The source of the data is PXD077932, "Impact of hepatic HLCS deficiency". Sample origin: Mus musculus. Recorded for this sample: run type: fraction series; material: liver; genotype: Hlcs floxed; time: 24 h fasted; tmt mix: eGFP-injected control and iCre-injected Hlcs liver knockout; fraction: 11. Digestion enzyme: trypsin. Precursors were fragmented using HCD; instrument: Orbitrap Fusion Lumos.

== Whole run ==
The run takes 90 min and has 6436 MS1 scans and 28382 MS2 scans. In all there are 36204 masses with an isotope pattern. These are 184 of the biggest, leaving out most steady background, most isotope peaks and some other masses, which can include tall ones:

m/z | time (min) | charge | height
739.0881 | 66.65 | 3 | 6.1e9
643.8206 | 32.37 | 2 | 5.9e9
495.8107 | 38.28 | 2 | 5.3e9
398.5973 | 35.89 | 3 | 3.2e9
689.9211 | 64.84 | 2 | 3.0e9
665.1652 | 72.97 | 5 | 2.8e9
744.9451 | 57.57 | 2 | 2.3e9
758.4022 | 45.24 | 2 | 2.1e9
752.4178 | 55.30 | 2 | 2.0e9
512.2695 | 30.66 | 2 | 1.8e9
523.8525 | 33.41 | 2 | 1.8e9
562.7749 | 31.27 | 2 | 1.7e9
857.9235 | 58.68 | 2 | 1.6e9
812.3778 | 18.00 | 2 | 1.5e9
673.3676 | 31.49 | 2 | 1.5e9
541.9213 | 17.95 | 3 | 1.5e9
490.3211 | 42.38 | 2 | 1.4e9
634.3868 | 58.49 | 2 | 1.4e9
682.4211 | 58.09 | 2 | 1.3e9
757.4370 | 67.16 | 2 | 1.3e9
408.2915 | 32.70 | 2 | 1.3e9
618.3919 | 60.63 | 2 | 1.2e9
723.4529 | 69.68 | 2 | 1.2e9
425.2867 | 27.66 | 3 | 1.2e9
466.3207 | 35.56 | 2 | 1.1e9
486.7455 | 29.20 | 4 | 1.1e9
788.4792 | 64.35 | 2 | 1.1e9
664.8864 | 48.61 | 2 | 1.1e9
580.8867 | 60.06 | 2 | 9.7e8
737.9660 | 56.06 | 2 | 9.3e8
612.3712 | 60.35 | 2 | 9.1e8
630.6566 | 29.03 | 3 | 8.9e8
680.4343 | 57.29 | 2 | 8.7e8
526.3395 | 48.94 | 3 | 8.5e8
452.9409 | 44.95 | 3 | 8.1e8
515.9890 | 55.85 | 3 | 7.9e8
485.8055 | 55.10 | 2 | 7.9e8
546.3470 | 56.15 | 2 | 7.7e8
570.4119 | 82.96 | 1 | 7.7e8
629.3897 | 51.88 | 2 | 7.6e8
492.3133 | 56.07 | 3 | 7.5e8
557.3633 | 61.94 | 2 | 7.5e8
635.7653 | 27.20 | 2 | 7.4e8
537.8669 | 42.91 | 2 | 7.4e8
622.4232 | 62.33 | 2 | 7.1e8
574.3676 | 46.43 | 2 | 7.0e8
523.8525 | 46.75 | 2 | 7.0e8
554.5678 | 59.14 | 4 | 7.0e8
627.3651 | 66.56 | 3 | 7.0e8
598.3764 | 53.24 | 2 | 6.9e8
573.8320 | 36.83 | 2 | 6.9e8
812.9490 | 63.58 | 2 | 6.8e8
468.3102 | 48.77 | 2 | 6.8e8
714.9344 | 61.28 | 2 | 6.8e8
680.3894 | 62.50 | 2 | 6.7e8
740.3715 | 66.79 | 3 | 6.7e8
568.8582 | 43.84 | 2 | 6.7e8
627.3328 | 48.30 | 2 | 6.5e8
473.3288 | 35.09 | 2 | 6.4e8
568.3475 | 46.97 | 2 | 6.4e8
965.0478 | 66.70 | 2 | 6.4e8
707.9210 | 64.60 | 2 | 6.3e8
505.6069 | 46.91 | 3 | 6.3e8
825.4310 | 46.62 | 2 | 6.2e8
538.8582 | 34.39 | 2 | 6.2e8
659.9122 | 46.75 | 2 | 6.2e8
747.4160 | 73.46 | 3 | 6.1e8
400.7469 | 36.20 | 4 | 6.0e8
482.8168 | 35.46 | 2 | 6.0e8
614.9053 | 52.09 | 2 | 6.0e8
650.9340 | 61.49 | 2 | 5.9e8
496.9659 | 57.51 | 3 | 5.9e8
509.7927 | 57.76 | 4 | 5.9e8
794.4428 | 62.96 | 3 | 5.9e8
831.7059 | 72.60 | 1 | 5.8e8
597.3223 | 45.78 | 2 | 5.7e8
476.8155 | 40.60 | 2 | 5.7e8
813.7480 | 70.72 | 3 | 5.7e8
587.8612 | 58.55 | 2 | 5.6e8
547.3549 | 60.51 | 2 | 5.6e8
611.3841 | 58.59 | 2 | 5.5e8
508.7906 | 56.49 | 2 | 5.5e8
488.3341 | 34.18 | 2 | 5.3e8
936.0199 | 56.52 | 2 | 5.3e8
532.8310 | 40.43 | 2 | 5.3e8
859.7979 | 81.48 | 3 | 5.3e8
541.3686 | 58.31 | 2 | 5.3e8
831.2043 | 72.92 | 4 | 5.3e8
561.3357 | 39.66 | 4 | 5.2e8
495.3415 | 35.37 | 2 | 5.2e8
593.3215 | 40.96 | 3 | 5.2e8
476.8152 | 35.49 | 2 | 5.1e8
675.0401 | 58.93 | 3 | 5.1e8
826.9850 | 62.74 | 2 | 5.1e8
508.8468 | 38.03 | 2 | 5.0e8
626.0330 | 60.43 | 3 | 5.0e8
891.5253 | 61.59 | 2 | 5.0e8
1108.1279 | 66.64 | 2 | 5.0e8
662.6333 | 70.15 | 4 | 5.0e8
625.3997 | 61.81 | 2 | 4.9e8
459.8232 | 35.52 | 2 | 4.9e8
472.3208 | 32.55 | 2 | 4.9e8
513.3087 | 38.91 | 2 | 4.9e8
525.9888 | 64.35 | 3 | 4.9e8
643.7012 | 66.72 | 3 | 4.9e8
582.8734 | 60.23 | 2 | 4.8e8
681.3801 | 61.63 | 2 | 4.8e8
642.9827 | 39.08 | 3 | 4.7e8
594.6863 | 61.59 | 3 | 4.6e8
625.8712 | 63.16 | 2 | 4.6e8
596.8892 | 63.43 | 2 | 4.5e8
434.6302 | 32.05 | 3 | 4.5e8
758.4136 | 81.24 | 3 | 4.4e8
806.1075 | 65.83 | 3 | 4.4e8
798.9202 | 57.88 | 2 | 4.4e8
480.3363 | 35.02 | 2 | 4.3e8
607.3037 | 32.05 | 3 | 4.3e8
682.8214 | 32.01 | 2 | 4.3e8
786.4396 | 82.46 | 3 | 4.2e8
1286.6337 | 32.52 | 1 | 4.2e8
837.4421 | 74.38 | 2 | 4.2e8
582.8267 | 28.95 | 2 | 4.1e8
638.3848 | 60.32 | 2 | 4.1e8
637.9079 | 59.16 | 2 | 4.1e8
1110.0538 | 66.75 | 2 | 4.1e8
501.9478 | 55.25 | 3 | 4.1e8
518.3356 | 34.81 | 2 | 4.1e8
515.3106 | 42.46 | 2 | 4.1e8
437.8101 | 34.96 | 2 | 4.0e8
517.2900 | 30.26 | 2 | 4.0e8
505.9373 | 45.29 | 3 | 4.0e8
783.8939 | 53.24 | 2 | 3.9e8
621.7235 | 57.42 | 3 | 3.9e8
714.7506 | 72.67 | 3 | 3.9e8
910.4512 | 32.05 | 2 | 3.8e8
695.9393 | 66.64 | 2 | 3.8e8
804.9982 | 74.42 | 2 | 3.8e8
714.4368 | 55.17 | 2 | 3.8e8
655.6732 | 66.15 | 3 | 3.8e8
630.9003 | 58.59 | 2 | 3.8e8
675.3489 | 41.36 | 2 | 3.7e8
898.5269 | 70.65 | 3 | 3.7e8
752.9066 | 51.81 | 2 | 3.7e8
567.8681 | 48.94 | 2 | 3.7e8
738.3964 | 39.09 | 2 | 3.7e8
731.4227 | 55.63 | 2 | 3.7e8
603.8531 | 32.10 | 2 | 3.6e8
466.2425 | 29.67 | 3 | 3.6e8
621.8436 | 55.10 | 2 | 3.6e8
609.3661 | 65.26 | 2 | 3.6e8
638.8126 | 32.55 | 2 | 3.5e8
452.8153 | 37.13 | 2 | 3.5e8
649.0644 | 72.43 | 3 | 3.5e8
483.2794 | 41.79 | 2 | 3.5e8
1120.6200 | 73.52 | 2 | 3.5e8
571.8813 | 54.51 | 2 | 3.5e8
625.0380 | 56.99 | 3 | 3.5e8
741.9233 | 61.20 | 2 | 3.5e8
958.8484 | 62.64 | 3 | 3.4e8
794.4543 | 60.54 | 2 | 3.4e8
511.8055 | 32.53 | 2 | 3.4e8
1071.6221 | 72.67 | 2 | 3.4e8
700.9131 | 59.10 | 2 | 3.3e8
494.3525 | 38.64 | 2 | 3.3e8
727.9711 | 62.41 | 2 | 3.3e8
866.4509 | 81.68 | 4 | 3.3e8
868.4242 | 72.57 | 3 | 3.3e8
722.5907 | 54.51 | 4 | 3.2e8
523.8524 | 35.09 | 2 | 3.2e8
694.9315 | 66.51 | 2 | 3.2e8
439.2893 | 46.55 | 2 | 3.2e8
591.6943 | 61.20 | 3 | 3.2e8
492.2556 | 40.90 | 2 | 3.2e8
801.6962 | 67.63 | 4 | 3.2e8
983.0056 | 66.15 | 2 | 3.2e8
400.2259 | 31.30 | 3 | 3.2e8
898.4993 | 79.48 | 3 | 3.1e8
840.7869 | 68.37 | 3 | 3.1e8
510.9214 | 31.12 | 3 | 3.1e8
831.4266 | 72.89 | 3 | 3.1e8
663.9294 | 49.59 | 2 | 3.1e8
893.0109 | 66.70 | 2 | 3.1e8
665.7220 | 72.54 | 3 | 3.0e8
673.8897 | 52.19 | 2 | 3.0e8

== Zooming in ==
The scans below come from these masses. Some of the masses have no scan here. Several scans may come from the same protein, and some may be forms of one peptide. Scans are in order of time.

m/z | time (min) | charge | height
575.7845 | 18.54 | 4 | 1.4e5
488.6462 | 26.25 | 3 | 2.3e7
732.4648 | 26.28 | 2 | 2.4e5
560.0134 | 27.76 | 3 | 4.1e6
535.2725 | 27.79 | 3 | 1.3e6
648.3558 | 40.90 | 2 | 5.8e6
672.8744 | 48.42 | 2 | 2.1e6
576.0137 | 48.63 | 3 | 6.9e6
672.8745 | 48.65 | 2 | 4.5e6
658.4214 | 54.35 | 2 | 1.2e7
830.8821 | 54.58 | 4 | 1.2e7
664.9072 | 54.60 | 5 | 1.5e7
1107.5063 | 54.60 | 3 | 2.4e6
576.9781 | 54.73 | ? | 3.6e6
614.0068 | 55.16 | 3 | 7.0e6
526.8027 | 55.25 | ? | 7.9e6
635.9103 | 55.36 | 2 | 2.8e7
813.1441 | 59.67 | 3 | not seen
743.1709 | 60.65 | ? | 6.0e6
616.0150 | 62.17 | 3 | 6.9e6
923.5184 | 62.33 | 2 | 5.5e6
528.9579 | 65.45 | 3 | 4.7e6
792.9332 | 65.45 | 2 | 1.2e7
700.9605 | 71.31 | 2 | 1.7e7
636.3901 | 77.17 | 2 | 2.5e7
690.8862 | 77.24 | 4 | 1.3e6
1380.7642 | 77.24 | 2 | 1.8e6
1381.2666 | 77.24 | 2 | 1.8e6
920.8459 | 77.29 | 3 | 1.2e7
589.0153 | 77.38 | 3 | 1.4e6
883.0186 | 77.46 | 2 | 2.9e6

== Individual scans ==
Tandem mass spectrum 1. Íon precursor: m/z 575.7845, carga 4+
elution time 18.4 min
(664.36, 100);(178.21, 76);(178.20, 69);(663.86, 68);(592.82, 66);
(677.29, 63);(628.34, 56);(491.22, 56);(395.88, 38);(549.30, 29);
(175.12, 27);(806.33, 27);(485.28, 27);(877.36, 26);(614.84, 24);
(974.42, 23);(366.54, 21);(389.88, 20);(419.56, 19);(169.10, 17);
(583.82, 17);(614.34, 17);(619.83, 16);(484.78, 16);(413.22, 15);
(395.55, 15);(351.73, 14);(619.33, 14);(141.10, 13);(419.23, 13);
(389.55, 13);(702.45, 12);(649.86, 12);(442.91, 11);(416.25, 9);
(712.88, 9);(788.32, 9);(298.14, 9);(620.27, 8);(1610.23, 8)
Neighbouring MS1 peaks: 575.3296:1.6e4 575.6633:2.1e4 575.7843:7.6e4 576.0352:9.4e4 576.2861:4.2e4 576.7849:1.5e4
Fragment matches: 175.12 = y1, 491.22 = y5, 620.27 = y6, 677.29 = y7, 806.33 = y8, 877.36 = y9, 974.42 = y10, 702.45 = b2, 351.73 = b2++, 416.25 = b3++, 484.78 = b4++, 549.30 = b5++, 366.54 = b5+++, 592.82 = b6++, 395.55 = b6+++, 628.34 = b7++, 419.23 = b7+++, 663.86 = b8++, 442.91 = b8+++, 788.32 = y8-H2O, 583.82 = b6-H2O++, 619.33 = b7-H2O++, 141.10 = int(AP-CO), 169.10 = int(AP), 298.14 = int(PAE), 419.56 = b7+++ isotope, 619.83 = b7-H2O++ isotope, 664.36 = b8++ isotope
Possible identities:
1) [TMT6plex]-K[TMT6plex]DEHESAAPAEGEGGSDR, probability 0.99
Source protein: Telomeric repeat-binding factor 2 (Terf2, O35144)

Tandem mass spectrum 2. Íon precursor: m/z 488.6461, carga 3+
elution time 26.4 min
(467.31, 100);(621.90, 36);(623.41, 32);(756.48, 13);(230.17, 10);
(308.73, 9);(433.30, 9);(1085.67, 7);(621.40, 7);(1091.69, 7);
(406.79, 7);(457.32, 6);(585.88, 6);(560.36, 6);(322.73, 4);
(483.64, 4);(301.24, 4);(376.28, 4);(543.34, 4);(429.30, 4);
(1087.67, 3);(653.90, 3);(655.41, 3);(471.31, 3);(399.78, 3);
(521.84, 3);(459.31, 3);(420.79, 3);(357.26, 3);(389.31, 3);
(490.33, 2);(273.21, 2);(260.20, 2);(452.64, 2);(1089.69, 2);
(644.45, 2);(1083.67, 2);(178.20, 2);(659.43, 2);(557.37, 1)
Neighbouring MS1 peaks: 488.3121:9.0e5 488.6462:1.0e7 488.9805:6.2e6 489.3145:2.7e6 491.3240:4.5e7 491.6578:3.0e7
Fragment matches: 376.28 = y1, 644.45 = b2, 322.73 = b2++, 420.79 = b4++, 471.31 = b5++, 459.31 = y2-CH4SO, 560.36 = y3-CH4SO, 659.43 = y4-CH4SO, 756.48 = y5-CH4SO, 467.31 = precursor-CH4SO+++, 230.17 = cleaved tag
Possible identities:
1) [TMT6plex]-GK[TMT6plex]PVTM[Oxidation]K[TMT6plex], probability 0.90
Source protein: Cytochrome P450 3A11 (Cyp3a11, Q64459) (or a close relative)

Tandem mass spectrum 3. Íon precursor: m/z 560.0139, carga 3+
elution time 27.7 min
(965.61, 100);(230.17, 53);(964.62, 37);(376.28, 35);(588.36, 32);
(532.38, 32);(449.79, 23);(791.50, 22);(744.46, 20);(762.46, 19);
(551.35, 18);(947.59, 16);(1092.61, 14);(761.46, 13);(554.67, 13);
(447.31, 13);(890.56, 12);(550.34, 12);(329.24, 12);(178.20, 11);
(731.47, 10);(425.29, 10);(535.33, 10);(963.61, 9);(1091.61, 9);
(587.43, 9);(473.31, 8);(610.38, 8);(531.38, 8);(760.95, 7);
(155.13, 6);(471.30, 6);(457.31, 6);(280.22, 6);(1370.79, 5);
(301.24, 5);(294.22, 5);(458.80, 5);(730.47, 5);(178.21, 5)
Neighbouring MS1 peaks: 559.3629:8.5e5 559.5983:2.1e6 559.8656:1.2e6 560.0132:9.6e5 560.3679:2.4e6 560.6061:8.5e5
Fragment matches: 376.28 = y1, 447.31 = y2, 610.38 = y3, 1091.61 = y7, 587.43 = b1, 294.22 = b1++, 230.17 = cleaved tag
Possible identities:
1) [TMT6plex]-K[TMT6plex]PQQQYAK[TMT6plex], probability 0.90
Source protein: Thioredoxin-related transmembrane protein 1 (Tmx1, Q8VBT0)

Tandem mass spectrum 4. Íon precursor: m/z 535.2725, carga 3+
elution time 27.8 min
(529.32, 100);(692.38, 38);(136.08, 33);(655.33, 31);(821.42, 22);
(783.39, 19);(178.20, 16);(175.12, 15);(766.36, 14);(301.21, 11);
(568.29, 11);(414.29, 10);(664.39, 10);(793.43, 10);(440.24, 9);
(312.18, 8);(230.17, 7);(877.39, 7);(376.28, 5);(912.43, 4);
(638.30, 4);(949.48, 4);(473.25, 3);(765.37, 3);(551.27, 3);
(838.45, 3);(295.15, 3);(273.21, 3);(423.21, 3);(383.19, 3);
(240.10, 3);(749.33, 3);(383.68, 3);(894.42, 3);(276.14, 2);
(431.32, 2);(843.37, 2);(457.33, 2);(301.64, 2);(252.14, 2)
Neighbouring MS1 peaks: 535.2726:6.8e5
Fragment matches: 175.12 = y1, 312.18 = y2, 440.24 = y3, 568.29 = y4, 655.33 = y5, 783.39 = y6, 912.43 = y7, 301.21 = b1, 414.29 = b2, 529.32 = b3, 692.38 = b4, 821.42 = b5, 949.48 = b6, 295.15 = y2-NH3, 423.21 = y3-NH3, 551.27 = y4-NH3, 276.14 = y4-NH3++, 638.30 = y5-NH3, 765.37 = y6-H2O, 766.36 = y6-NH3, 383.19 = y6-H2O++, 383.68 = y6-NH3++, 894.42 = y7-H2O, 273.21 = a1, 664.39 = a4, 793.43 = a5, 136.08 = imm Y, 230.17 = cleaved tag
Possible identities:
1) [TMT6plex]-ALDYEQSQQHR, probability 0.99
Source protein: FAT atypical cadherin 1 (Fat1, A0A1L1SQU7)

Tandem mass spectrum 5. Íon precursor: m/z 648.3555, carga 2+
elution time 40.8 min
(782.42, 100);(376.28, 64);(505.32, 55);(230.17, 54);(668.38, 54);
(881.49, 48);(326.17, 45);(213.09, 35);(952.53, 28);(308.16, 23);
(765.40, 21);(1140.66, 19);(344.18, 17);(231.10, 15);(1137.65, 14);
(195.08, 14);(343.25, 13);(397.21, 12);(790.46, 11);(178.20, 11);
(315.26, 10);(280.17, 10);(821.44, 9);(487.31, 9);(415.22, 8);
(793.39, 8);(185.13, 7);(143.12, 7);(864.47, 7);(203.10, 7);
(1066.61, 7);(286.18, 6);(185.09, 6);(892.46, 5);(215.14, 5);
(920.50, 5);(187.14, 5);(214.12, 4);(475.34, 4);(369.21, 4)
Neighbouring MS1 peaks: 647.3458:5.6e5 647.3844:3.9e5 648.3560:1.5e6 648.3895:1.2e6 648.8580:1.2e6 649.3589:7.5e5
Fragment matches: 376.28 = y1, 505.32 = y2, 668.38 = y3, 782.42 = y4, 881.49 = y5, 952.53 = y6, 231.10 = b2, 344.18 = b3, 415.22 = b4, 487.31 = y2-H2O, 765.40 = y4-NH3, 864.47 = y5-NH3, 213.09 = b2-H2O, 326.17 = b3-H2O, 397.21 = b4-H2O, 203.10 = a2, 185.13 = int(LA), 187.14 = int(TL-CO), 214.12 = int(VN), 215.14 = int(TL), 286.18 = int(TLA), 230.17 = cleaved tag
Possible identities:
1) ETLAVNYEK[TMT6plex], probability 0.99
Source protein: Coiled-coil domain-containing protein 6 (Ccdc6, D3YZP9)

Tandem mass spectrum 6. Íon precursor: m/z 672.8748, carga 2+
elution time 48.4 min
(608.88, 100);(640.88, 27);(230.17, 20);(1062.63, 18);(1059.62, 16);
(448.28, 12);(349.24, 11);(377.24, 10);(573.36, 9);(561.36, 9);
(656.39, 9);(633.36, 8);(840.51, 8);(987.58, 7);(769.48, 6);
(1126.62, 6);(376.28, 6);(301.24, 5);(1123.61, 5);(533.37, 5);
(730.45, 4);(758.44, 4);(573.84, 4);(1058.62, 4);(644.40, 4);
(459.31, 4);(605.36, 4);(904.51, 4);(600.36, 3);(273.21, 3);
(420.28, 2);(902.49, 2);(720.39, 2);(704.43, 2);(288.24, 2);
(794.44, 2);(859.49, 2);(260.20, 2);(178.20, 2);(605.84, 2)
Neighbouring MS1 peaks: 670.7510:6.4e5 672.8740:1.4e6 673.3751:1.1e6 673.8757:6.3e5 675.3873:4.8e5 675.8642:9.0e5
Fragment matches: 376.28 = y1, 377.24 = b1, 448.28 = b2, 561.36 = b3, 459.31 = y2-CH4SO, 573.36 = y3-CH4SO, 720.39 = y4-CH4SO, 904.51 = y6-CH4SO, 644.40 = b4-CH4SO, 758.44 = b5-CH4SO, 349.24 = a1, 420.28 = a2, 533.37 = a3, 640.88 = precursor-CH4SO++, 230.17 = cleaved tag
Possible identities:
1) [TMT6plex]-FALM[Oxidation]NM[Oxidation]K[TMT6plex], probability 0.99
Source protein: Cytochrome P450 3A11 (Cyp3a11, Q64459) (or a close relative)

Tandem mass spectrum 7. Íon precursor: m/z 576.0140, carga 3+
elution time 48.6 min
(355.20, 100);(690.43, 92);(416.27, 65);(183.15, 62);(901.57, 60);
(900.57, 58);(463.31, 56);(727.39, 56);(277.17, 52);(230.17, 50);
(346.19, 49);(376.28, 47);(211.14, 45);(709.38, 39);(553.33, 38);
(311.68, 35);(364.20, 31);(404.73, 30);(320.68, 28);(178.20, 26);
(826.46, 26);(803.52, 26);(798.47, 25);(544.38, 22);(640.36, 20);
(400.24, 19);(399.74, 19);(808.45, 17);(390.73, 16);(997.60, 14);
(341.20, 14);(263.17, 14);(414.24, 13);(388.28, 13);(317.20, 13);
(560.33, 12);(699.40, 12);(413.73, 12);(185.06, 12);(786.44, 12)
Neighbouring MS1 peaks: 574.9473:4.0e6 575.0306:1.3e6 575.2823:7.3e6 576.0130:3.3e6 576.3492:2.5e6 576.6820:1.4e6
Fragment matches: 376.28 = y1, 463.31 = y2, 690.43 = y4, 803.52 = y5, 900.57 = y6, 317.20 = b1, 416.27 = b2, 553.33 = b3, 277.17 = b3++, 640.36 = b4, 320.68 = b4++, 727.39 = b5, 364.20 = b5++, 826.46 = b6, 413.73 = b6++, 560.33 = y3-NH3, 311.68 = b4-H2O++, 709.38 = b5-H2O, 355.20 = b5-H2O++, 808.45 = b6-H2O, 404.73 = b6-H2O++, 388.28 = a2, 699.40 = a5, 798.47 = a6, 183.15 = int(PL-CO), 211.14 = int(PL), 230.17 = cleaved tag, 901.57 = y6 isotope
Possible identities:
1) [TMT6plex]-SVHSSVPLLNSK[TMT6plex], probability 0.99
Source protein: Acetyl-CoA carboxylase 1 (Acaca, Q5SWU9)

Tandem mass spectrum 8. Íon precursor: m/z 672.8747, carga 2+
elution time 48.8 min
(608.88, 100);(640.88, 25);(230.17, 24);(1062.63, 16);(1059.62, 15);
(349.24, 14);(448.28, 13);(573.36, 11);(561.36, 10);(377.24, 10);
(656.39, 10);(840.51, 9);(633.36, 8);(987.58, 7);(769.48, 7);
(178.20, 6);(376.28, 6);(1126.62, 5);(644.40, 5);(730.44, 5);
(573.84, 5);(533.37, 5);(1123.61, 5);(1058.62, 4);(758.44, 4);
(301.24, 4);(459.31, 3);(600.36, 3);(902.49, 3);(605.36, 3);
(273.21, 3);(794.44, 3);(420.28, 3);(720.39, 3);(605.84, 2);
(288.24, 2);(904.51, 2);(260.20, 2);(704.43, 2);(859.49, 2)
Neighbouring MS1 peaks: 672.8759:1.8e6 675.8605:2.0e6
The same precursor as scan 6 and at about the same time. Recurring here: that scan's b1, b2, b3 and y1.
Fragment matches: 376.28 = y1, 377.24 = b1, 448.28 = b2, 561.36 = b3, 459.31 = y2-CH4SO, 573.36 = y3-CH4SO, 720.39 = y4-CH4SO, 904.51 = y6-CH4SO, 644.40 = b4-CH4SO, 758.44 = b5-CH4SO, 349.24 = a1, 420.28 = a2, 533.37 = a3, 640.88 = precursor-CH4SO++, 230.17 = cleaved tag
Possible identities:
1) [TMT6plex]-FALM[Oxidation]NM[Oxidation]K[TMT6plex], probability 0.98
Source protein: Cytochrome P450 3A11 (Cyp3a11, Q64459) (or a close relative)

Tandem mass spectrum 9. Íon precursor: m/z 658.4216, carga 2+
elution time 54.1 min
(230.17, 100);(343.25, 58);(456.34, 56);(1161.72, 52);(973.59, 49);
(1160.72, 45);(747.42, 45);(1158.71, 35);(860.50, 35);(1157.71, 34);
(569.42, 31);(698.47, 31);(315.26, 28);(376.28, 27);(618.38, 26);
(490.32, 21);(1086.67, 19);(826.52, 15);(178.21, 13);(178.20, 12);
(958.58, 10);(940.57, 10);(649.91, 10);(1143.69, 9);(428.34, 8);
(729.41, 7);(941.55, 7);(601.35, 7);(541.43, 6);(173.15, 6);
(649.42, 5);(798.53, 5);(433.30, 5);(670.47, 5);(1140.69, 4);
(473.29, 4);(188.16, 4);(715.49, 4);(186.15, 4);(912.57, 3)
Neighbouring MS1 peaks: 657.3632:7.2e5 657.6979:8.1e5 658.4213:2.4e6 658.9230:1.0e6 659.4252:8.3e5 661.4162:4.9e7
Fragment matches: 376.28 = y1, 490.32 = y2, 618.38 = y3, 747.42 = y4, 860.50 = y5, 973.59 = y6, 343.25 = b1, 456.34 = b2, 569.42 = b3, 698.47 = b4, 826.52 = b5, 940.57 = b6, 473.29 = y2-NH3, 601.35 = y3-NH3, 729.41 = y4-H2O, 315.26 = a1, 428.34 = a2, 541.43 = a3, 670.47 = a4, 798.53 = a5, 912.57 = a6, 649.42 = precursor-H2O++, 649.91 = precursor-NH3++, 230.17 = cleaved tag
Possible identities:
1) [TMT6plex]-LLIEQNK[TMT6plex], probability 0.99
Source protein: Procollagen-lysine,2-oxoglutarate 5-dioxygenase 1 (Plod1, Q9R0E2)

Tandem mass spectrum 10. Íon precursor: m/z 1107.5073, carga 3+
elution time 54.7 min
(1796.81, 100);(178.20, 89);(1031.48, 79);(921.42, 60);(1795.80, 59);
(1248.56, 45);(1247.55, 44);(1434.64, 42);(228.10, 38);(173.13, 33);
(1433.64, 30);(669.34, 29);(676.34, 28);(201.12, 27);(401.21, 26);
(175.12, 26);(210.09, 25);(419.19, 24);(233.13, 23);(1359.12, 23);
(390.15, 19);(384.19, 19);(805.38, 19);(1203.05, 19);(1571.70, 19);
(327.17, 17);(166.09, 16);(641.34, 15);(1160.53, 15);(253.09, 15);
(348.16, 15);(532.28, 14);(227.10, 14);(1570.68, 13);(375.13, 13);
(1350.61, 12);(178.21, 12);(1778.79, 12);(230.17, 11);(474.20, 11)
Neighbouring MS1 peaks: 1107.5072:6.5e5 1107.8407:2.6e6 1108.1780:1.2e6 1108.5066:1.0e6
Fragment matches: 175.12 = y1, 401.21 = y3, 676.34 = y5, 805.38 = y6, 1031.48 = y8, 1160.53 = y9, 1247.55 = y10, 1433.64 = y11, 1570.68 = y12, 1795.80 = y14, 384.19 = y3-NH3, 1778.79 = y14-NH3, 228.10 = b3-H2O, 327.17 = b4-H2O, 474.20 = b5-H2O, 348.16 = int(TVM[Oxidation]), 390.15 = int(HHD), 419.19 = int(PSYA), 532.28 = int(PSYAL), 669.34 = int(PSYALH), 1248.56 = y10 isotope, 1434.64 = y11 isotope, 1571.70 = y12 isotope, 1796.81 = y14 isotope
Possible identities:
1) GSTVM[Oxidation]IPSYALHHDPQHWSEPEEFQPER, probability 0.90
Source protein: Cytochrome P450 3A11 (Cyp3a11, Q64459)

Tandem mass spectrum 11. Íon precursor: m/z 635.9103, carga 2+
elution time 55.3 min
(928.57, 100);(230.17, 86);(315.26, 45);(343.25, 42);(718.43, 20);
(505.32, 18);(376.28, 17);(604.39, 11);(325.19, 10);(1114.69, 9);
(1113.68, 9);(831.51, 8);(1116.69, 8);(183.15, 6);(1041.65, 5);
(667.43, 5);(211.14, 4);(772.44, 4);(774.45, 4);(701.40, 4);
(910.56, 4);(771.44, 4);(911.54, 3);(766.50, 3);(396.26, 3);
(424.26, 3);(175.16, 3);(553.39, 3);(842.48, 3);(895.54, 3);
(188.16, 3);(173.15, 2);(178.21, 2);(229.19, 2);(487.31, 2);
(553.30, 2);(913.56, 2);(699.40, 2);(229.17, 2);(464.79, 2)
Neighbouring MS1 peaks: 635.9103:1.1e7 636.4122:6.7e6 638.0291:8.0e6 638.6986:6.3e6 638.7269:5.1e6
Fragment matches: 376.28 = y1, 505.32 = y2, 604.39 = y3, 718.43 = y4, 831.51 = y5, 928.57 = y6, 464.79 = y6++, 343.25 = b1, 553.39 = b3, 667.43 = b4, 766.50 = b5, 895.54 = b6, 487.31 = y2-H2O, 701.40 = y4-NH3, 910.56 = y6-H2O, 911.54 = y6-NH3, 315.26 = a1, 183.15 = int(PL-CO), 211.14 = int(PL), 325.19 = int(PLN), 424.26 = int(PLNV), 553.30 = int(PLNVE), 230.17 = cleaved tag
Possible identities:
1) [TMT6plex]-IPLNVEK[TMT6plex], probability 0.99
Source protein: Acetyl-CoA carboxylase 1 (Acaca, Q5SWU9)

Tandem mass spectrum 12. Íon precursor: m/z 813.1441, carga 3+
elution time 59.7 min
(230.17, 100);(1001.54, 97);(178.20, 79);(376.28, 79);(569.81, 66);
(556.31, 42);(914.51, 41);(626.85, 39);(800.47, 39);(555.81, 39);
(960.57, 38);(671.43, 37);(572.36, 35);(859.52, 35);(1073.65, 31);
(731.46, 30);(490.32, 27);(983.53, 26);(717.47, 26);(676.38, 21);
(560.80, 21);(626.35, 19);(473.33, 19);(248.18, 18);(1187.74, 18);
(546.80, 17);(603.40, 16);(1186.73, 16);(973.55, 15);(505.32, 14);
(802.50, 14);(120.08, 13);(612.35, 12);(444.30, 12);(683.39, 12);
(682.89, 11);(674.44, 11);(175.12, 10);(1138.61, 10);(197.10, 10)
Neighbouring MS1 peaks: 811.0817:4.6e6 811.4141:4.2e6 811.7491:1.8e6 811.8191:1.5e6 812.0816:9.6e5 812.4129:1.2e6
Fragment matches: 376.28 = y1, 490.32 = y2, 603.40 = y3, 674.44 = y4, 731.46 = y5, 802.50 = y6, 859.52 = y7, 960.57 = y8, 1073.65 = y9, 1186.73 = y10, 444.30 = b2, 572.36 = b3, 671.43 = b4, 800.47 = b5, 914.51 = b6, 1001.54 = b7, 1138.61 = b8, 569.81 = b8++, 626.35 = b9++, 682.89 = b10++, 983.53 = b7-H2O, 560.80 = b8-H2O++, 973.55 = a7, 230.17 = cleaved tag, 683.39 = b10++ isotope, 1187.74 = y10 isotope
Possible identities:
1) [TMT6plex]-TIQVENSHLILTGAGALNK[TMT6plex], probability 0.99
Source protein: Acetyl-CoA carboxylase 1 (Acaca, Q5SWU9)

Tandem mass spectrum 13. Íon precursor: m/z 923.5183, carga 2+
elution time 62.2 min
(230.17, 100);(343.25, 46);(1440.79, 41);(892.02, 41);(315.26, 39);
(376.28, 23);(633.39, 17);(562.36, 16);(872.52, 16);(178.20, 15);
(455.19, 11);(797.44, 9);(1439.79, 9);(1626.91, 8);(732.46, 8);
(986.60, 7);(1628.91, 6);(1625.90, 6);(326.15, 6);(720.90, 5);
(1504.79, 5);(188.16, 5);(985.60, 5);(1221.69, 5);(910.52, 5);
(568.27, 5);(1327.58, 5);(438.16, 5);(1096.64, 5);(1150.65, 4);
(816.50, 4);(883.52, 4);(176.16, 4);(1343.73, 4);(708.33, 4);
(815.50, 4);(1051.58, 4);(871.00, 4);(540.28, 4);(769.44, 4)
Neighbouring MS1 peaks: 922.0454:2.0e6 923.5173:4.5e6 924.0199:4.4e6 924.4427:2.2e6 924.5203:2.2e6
Fragment matches: 376.28 = y1, 562.36 = y2, 633.39 = y3, 732.46 = y4, 343.25 = b1, 797.44 = b6, 910.52 = b7, 815.50 = y5-CH4SO, 872.52 = y6-CH4SO, 985.60 = y7-CH4SO, 1439.79 = y12-CH4SO, 315.26 = a1, 769.44 = a6, 326.15 = int(PGGN), 455.19 = int(PGGNE), 568.27 = int(PGGNEI), 230.17 = cleaved tag
Possible identities:
1) [TMT6plex]-LPGGNEIGM[Oxidation]VAWK[TMT6plex], probability 0.99
Source protein: Acetyl-CoA carboxylase 1 (Acaca, Q5SWU9)

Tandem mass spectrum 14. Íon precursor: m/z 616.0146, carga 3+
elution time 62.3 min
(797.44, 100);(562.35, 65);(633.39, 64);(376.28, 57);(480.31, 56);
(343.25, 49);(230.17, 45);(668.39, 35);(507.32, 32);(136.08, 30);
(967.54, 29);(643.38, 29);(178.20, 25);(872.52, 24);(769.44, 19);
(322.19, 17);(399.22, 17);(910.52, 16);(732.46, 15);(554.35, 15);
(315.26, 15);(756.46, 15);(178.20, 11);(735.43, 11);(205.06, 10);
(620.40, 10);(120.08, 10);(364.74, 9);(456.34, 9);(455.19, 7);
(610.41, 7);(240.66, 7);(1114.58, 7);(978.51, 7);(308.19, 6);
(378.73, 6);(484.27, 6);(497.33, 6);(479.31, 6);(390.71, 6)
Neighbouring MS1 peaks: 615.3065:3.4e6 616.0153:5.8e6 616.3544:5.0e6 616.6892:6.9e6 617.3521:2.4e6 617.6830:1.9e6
Same neutral mass as scan 13, in a different charge state and at about the same time. The peaks in common include that scan's b1, b6, b7, y1, y2, y3 and y4.
Fragment matches: 376.28 = y1, 562.35 = y2, 633.39 = y3, 732.46 = y4, 343.25 = b1, 497.33 = b3, 554.35 = b4, 668.39 = b5, 797.44 = b6, 910.52 = b7, 967.54 = b8, 1114.58 = b9, 872.52 = y6-CH4SO, 315.26 = a1, 769.44 = a6, 205.06 = int(GM[Oxidation]), 455.19 = int(PGGNE), 230.17 = cleaved tag
Possible identities:
1) [TMT6plex]-LPGGNEIGM[Oxidation]VAWK[TMT6plex], probability 0.99
Source protein: Acetyl-CoA carboxylase 1 (Acaca, Q5SWU9)
Looks chimeric with: [TMT6plex]-IHYLLNEDIMK[TMT6plex], charge 3, m/z 616.35; its peaks: 480.31 = b2, 507.32 = y2, 620.40 = y3, 643.38 = b3, 735.43 = y4, 756.46 = b4, 978.51 = y6

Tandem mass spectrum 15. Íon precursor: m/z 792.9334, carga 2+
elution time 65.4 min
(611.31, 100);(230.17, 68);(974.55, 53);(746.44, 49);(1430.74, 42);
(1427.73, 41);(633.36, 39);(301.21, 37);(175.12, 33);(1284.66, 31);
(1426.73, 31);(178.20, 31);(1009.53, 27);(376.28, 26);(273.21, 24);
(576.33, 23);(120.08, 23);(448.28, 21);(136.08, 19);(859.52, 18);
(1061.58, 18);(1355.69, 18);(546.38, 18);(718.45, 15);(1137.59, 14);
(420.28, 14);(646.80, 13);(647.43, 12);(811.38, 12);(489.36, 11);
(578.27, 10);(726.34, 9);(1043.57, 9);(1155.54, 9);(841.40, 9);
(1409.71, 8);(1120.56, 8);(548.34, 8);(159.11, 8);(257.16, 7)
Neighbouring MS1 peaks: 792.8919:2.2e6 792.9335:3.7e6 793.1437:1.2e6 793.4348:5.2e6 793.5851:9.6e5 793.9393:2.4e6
Fragment matches: 175.12 = y1, 611.31 = y5, 726.34 = y6, 1009.53 = y9, 1137.59 = y10, 1284.66 = y11, 301.21 = b1, 448.28 = b2, 576.33 = b3, 633.36 = b4, 746.44 = b5, 859.52 = b6, 974.55 = b7, 1061.58 = b8, 257.16 = y2-NH3, 1120.56 = y10-NH3, 1043.57 = b8-H2O, 273.21 = a1, 420.28 = a2, 548.34 = a3, 718.45 = a5, 120.08 = imm F, 136.08 = imm Y, 230.17 = cleaved tag
Possible identities:
1) [TMT6plex]-AFQGLLDSYSVR, probability 0.99
Source protein: Nicotinate phosphoribosyltransferase (Naprt, Q8CC86)

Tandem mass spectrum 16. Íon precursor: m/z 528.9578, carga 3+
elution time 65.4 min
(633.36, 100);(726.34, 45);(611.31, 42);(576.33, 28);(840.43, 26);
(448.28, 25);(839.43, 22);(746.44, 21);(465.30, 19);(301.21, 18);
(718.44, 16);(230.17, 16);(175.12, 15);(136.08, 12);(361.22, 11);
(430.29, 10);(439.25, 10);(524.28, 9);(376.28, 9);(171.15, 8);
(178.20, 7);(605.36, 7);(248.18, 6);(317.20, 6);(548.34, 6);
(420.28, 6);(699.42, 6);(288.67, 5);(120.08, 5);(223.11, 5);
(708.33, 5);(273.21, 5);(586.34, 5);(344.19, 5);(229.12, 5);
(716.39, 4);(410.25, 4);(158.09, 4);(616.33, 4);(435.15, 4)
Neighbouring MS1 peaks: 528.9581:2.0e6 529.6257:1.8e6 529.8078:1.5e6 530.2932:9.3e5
The same neutral mass as scan 15, at another charge and at about the same time. The peaks in common include scan 15's b1, b2, b3, b4, b5, y1, y5 and y6.
Fragment matches: 175.12 = y1, 361.22 = y3, 524.28 = y4, 611.31 = y5, 726.34 = y6, 839.43 = y7, 301.21 = b1, 448.28 = b2, 576.33 = b3, 633.36 = b4, 746.44 = b5, 158.09 = y1-NH3, 344.19 = y3-NH3, 708.33 = y6-H2O, 616.33 = b4-NH3, 273.21 = a1, 420.28 = a2, 548.34 = a3, 605.36 = a4, 718.44 = a5, 229.12 = int(LD), 120.08 = imm F, 136.08 = imm Y, 230.17 = cleaved tag
Possible identities:
1) [TMT6plex]-AFQGLLDSYSVR, probability 0.99
Source protein: Nicotinate phosphoribosyltransferase (Naprt, Q8CC86)

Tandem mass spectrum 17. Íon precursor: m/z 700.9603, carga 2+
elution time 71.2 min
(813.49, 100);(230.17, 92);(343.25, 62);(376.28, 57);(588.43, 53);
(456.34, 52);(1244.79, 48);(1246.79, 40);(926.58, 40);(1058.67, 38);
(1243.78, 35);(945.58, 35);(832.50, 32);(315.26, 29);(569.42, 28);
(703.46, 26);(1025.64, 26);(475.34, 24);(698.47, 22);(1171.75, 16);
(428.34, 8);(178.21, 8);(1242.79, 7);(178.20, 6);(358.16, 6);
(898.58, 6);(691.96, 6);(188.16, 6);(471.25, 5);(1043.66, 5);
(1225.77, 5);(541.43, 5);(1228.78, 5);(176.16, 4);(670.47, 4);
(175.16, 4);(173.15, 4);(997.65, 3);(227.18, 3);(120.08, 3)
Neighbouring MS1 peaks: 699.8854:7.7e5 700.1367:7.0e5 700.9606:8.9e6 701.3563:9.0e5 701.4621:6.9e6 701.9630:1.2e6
Fragment matches: 376.28 = y1, 475.34 = y2, 588.43 = y3, 703.46 = y4, 832.50 = y5, 945.58 = y6, 1058.67 = y7, 343.25 = b1, 456.34 = b2, 569.42 = b3, 698.47 = b4, 813.49 = b5, 926.58 = b6, 1025.64 = b7, 315.26 = a1, 428.34 = a2, 541.43 = a3, 670.47 = a4, 898.58 = a6, 997.65 = a7, 691.96 = precursor-H2O++, 227.18 = int(LL), 358.16 = int(LED), 471.25 = int(LLED), 230.17 = cleaved tag
Possible identities:
1) [TMT6plex]-LLLEDLVK[TMT6plex], probability 0.99
Source protein: Acetyl-CoA carboxylase 1 (Acaca, Q5SWU9)

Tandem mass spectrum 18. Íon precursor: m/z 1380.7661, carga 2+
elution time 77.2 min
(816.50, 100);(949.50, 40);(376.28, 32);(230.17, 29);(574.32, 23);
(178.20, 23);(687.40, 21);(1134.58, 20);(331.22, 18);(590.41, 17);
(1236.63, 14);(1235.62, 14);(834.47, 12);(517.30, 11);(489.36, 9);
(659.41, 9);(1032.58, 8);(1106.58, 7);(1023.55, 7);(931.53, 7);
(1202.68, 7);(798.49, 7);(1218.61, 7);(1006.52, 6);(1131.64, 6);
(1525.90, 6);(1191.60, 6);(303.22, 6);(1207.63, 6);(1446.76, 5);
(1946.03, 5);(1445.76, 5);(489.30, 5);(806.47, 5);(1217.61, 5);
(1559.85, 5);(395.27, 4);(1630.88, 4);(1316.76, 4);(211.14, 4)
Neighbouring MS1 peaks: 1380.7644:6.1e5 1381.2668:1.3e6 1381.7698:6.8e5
Fragment matches: 376.28 = y1, 489.36 = y2, 590.41 = y3, 816.50 = y5, 931.53 = y6, 1032.58 = y7, 1131.64 = y8, 1202.68 = y9, 1525.90 = y12, 331.22 = b1, 517.30 = b2, 574.32 = b3, 687.40 = b4, 834.47 = b5, 949.50 = b6, 1006.52 = b7, 1134.58 = b8, 1235.62 = b9, 1445.76 = b11, 798.49 = y5-H2O, 1217.61 = b9-H2O, 303.22 = a1, 489.30 = a2, 659.41 = a4, 806.47 = a5, 1106.58 = a8, 1207.63 = a9, 211.14 = int(PL), 395.27 = int(PLLA), 230.17 = cleaved tag, 1218.61 = b9-H2O isotope, 1236.63 = b9 isotope, 1446.76 = b11 isotope
Possible identities:
1) [TMT6plex]-TWGLFDGQTPLLAVTDPETIK[TMT6plex], probability 0.99
Source protein: Cytochrome P450 3A11 (Cyp3a11, Q64459)

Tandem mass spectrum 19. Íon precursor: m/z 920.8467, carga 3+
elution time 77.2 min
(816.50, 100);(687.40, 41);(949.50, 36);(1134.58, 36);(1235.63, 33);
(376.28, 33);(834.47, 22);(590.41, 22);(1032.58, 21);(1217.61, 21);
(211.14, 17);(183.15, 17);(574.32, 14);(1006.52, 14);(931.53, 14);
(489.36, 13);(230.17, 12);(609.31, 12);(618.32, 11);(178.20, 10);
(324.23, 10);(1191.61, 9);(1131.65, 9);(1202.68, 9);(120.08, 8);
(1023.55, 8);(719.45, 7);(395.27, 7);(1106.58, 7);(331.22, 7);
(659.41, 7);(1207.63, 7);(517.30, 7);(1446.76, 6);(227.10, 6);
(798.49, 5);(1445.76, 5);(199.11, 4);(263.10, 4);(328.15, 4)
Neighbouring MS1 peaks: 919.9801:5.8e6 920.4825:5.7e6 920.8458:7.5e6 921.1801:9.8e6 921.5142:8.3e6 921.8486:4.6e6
The same neutral mass as scan 18, at another charge and at about the same time. The peaks in common include that scan's y1, y2, y3, y5, y6, y7, y8 and y9.
Fragment matches: 376.28 = y1, 489.36 = y2, 590.41 = y3, 719.45 = y4, 816.50 = y5, 931.53 = y6, 1032.58 = y7, 1131.65 = y8, 1202.68 = y9, 331.22 = b1, 517.30 = b2, 574.32 = b3, 687.40 = b4, 834.47 = b5, 949.50 = b6, 1006.52 = b7, 1134.58 = b8, 1235.63 = b9, 1445.76 = b11, 798.49 = y5-H2O, 1217.61 = b9-H2O, 659.41 = a4, 1106.58 = a8, 1207.63 = a9, 183.15 = int(PL-CO), 199.11 = int(TP), 211.14 = int(PL), 227.10 = int(PE), 263.10 = int(FD), 324.23 = int(PLL), 328.15 = int(PET), 395.27 = int(PLLA), 120.08 = imm F, 230.17 = cleaved tag, 1446.76 = b11 isotope
Possible identities:
1) [TMT6plex]-TWGLFDGQTPLLAVTDPETIK[TMT6plex], probability 0.99
Source protein: Cytochrome P450 3A11 (Cyp3a11, Q64459)

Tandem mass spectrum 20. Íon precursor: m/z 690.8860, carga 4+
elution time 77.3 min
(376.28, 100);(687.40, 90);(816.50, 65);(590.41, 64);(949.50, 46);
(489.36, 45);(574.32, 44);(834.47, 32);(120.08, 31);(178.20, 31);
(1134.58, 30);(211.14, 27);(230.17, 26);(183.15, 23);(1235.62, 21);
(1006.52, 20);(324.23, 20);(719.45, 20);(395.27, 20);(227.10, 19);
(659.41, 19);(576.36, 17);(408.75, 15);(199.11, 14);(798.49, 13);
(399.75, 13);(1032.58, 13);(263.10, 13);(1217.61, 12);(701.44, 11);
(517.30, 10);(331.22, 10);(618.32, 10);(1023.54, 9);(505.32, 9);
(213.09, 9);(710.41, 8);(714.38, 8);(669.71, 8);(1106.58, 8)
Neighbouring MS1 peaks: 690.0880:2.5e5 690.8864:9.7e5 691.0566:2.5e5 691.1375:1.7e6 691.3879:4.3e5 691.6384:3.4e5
Same neutral mass as scan 18, at another charge and at about the same time. The peaks in common include that scan's b7, b8, b9, y1, y2, y3, y5 and y7.
Fragment matches: 376.28 = y1, 489.36 = y2, 590.41 = y3, 719.45 = y4, 816.50 = y5, 408.75 = y5++, 1032.58 = y7, 331.22 = b1, 517.30 = b2, 574.32 = b3, 687.40 = b4, 834.47 = b5, 949.50 = b6, 1006.52 = b7, 1134.58 = b8, 1235.62 = b9, 701.44 = y4-H2O, 798.49 = y5-H2O, 399.75 = y5-H2O++, 1217.61 = b9-H2O, 659.41 = a4, 1106.58 = a8, 183.15 = int(PL-CO), 199.11 = int(TP), 211.14 = int(PL), 213.09 = int(DP), 227.10 = int(PE), 263.10 = int(FD), 324.23 = int(PLL), 395.27 = int(PLLA), 120.08 = imm F, 230.17 = cleaved tag
Possible identities:
1) [TMT6plex]-TWGLFDGQTPLLAVTDPETIK[TMT6plex], probability 0.99
Source protein: Cytochrome P450 3A11 (Cyp3a11, Q64459)

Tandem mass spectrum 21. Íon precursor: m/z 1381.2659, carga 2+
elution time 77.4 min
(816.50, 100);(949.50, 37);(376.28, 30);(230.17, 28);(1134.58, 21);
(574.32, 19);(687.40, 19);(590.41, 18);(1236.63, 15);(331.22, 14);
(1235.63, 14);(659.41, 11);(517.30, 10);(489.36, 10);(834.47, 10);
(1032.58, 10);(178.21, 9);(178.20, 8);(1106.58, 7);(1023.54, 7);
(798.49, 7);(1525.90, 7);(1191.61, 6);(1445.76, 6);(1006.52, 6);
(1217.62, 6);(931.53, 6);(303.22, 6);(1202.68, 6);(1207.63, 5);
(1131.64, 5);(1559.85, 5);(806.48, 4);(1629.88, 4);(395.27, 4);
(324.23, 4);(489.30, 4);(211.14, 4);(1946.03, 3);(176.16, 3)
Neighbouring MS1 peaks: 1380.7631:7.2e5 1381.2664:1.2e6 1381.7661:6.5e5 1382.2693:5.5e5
Fragment matches: 376.28 = y1, 489.36 = y2, 590.41 = y3, 816.50 = y5, 931.53 = y6, 1032.58 = y7, 1131.64 = y8, 1202.68 = y9, 1525.90 = y12, 331.22 = b1, 517.30 = b2, 574.32 = b3, 687.40 = b4, 834.47 = b5, 949.50 = b6, 1006.52 = b7, 1134.58 = b8, 1235.63 = b9, 1445.76 = b11, 1629.88 = b13, 798.49 = y5-H2O, 1217.62 = b9-H2O, 303.22 = a1, 489.30 = a2, 659.41 = a4, 806.48 = a5, 1106.58 = a8, 1207.63 = a9, 211.14 = int(PL), 324.23 = int(PLL), 395.27 = int(PLLA), 230.17 = cleaved tag, 1236.63 = b9 isotope
Possible identities:
1) [TMT6plex]-TWGLFDGQTPLLAVTDPETIK[TMT6plex] at M+1, probability 0.99
Source protein: Cytochrome P450 3A11 (Cyp3a11, Q64459)

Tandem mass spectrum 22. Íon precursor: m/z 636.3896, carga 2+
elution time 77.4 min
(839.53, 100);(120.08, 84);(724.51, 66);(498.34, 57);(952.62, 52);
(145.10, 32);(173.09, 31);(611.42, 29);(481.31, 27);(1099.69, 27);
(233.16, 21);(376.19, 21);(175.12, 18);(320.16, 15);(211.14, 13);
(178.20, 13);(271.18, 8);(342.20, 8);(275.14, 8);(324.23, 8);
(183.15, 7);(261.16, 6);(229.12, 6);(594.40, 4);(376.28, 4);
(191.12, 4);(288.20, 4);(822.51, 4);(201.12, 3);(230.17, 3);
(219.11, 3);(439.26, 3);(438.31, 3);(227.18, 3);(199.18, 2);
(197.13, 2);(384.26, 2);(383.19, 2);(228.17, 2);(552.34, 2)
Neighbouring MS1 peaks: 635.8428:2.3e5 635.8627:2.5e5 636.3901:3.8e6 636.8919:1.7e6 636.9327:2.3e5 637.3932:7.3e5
Fragment matches: none made
Possible identities: none found

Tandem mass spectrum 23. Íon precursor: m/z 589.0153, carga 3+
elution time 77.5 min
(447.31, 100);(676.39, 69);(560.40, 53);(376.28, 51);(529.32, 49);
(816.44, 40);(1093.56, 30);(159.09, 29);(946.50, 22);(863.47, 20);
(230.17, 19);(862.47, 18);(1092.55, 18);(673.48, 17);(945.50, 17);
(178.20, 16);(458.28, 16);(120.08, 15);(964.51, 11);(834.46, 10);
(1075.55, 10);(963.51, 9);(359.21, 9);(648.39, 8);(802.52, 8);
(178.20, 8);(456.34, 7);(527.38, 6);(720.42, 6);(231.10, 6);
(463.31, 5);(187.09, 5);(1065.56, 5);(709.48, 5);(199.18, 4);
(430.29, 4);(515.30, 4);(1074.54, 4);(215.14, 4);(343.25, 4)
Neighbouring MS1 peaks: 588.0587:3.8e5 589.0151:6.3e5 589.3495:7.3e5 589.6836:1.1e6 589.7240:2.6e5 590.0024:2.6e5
Fragment matches: 376.28 = y1, 447.31 = y2, 560.40 = y3, 673.48 = y4, 802.52 = y5, 359.21 = b1, 458.28 = b2, 529.32 = b3, 676.39 = b4, 862.47 = b5, 963.51 = b6, 1092.55 = b7, 945.50 = b6-H2O, 1074.54 = b7-H2O, 430.29 = a2, 648.39 = a4, 231.10 = int(TE), 120.08 = imm F, 159.09 = imm W, 230.17 = cleaved tag, 964.51 = b6 isotope
Possible identities:
1) [TMT6plex]-EVAFWTELLAK[TMT6plex], probability 0.99
Source protein: Carboxylesterase 1C (Ces1c, P23953) (or a close relative)

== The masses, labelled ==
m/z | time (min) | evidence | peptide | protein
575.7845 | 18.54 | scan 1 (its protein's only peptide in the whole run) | [TMT6plex]-K[TMT6plex]DEHESAAPAEGEGGSDR | Terf2 (rests on one peptide)
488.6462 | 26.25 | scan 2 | [TMT6plex]-GK[TMT6plex]PVTM[Oxidation]K[TMT6plex] | Cyp3a11 (or a close relative)
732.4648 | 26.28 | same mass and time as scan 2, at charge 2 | [TMT6plex]-GK[TMT6plex]PVTM[Oxidation]K[TMT6plex] | Cyp3a11 (or a close relative)
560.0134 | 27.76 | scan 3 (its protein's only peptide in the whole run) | [TMT6plex]-K[TMT6plex]PQQQYAK[TMT6plex] | Tmx1 (rests on one peptide)
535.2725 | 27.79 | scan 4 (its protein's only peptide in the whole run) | [TMT6plex]-ALDYEQSQQHR | Fat1 (rests on one peptide)
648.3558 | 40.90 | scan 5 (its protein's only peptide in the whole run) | ETLAVNYEK[TMT6plex] | Ccdc6 (rests on one peptide)
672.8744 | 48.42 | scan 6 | [TMT6plex]-FALM[Oxidation]NM[Oxidation]K[TMT6plex] | Cyp3a11 (or a close relative)
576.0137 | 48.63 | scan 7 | [TMT6plex]-SVHSSVPLLNSK[TMT6plex] | Acaca
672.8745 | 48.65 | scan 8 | [TMT6plex]-FALM[Oxidation]NM[Oxidation]K[TMT6plex] | Cyp3a11 (or a close relative)
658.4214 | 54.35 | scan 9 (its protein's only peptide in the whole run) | [TMT6plex]-LLIEQNK[TMT6plex] | Plod1 (rests on one peptide)
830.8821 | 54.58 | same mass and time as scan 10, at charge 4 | GSTVM[Oxidation]IPSYALHHDPQHWSEPEEFQPER | Cyp3a11
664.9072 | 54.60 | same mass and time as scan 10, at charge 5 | GSTVM[Oxidation]IPSYALHHDPQHWSEPEEFQPER | Cyp3a11
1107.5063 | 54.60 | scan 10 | GSTVM[Oxidation]IPSYALHHDPQHWSEPEEFQPER | Cyp3a11
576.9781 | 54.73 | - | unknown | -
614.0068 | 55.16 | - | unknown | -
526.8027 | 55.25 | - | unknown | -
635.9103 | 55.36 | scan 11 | [TMT6plex]-IPLNVEK[TMT6plex] | Acaca
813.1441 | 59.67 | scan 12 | [TMT6plex]-TIQVENSHLILTGAGALNK[TMT6plex] | Acaca
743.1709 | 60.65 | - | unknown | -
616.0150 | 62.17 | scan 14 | [TMT6plex]-LPGGNEIGM[Oxidation]VAWK[TMT6plex] | Acaca
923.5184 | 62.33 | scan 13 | [TMT6plex]-LPGGNEIGM[Oxidation]VAWK[TMT6plex] | Acaca
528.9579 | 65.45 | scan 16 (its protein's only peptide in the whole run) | [TMT6plex]-AFQGLLDSYSVR | Naprt (rests on one peptide)
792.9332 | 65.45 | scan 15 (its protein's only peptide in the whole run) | [TMT6plex]-AFQGLLDSYSVR | Naprt (rests on one peptide)
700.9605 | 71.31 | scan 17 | [TMT6plex]-LLLEDLVK[TMT6plex] | Acaca
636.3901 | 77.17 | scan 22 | unknown | -
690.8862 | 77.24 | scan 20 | [TMT6plex]-TWGLFDGQTPLLAVTDPETIK[TMT6plex] | Cyp3a11
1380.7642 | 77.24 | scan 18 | [TMT6plex]-TWGLFDGQTPLLAVTDPETIK[TMT6plex] | Cyp3a11
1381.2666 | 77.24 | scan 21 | [TMT6plex]-TWGLFDGQTPLLAVTDPETIK[TMT6plex] at M+1 | Cyp3a11
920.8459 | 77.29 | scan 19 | [TMT6plex]-TWGLFDGQTPLLAVTDPETIK[TMT6plex] | Cyp3a11
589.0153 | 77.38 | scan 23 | [TMT6plex]-EVAFWTELLAK[TMT6plex] | Ces1c (or a close relative)
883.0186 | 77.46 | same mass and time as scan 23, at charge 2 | [TMT6plex]-EVAFWTELLAK[TMT6plex] | Ces1c (or a close relative)

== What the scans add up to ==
- Scans 2, 6, 8, 10, 18, 19, 20 and 21: 4 peptides of Cytochrome P450 3A11 (Cyp3a11, Q64459). These scans cover residues 71-91, 167-173, 392-419 and 448-454 of its 504 residues. 2 of the peptides could also come from a close relative.
- Scans 7, 11, 12, 13, 14 and 17: 5 peptides of Acetyl-CoA carboxylase 1 (Acaca, Q5SWU9). These scans cover residues 909-915, 1650-1662, 1837-1855, 1904-1915 and 2221-2228 of its 2345 residues.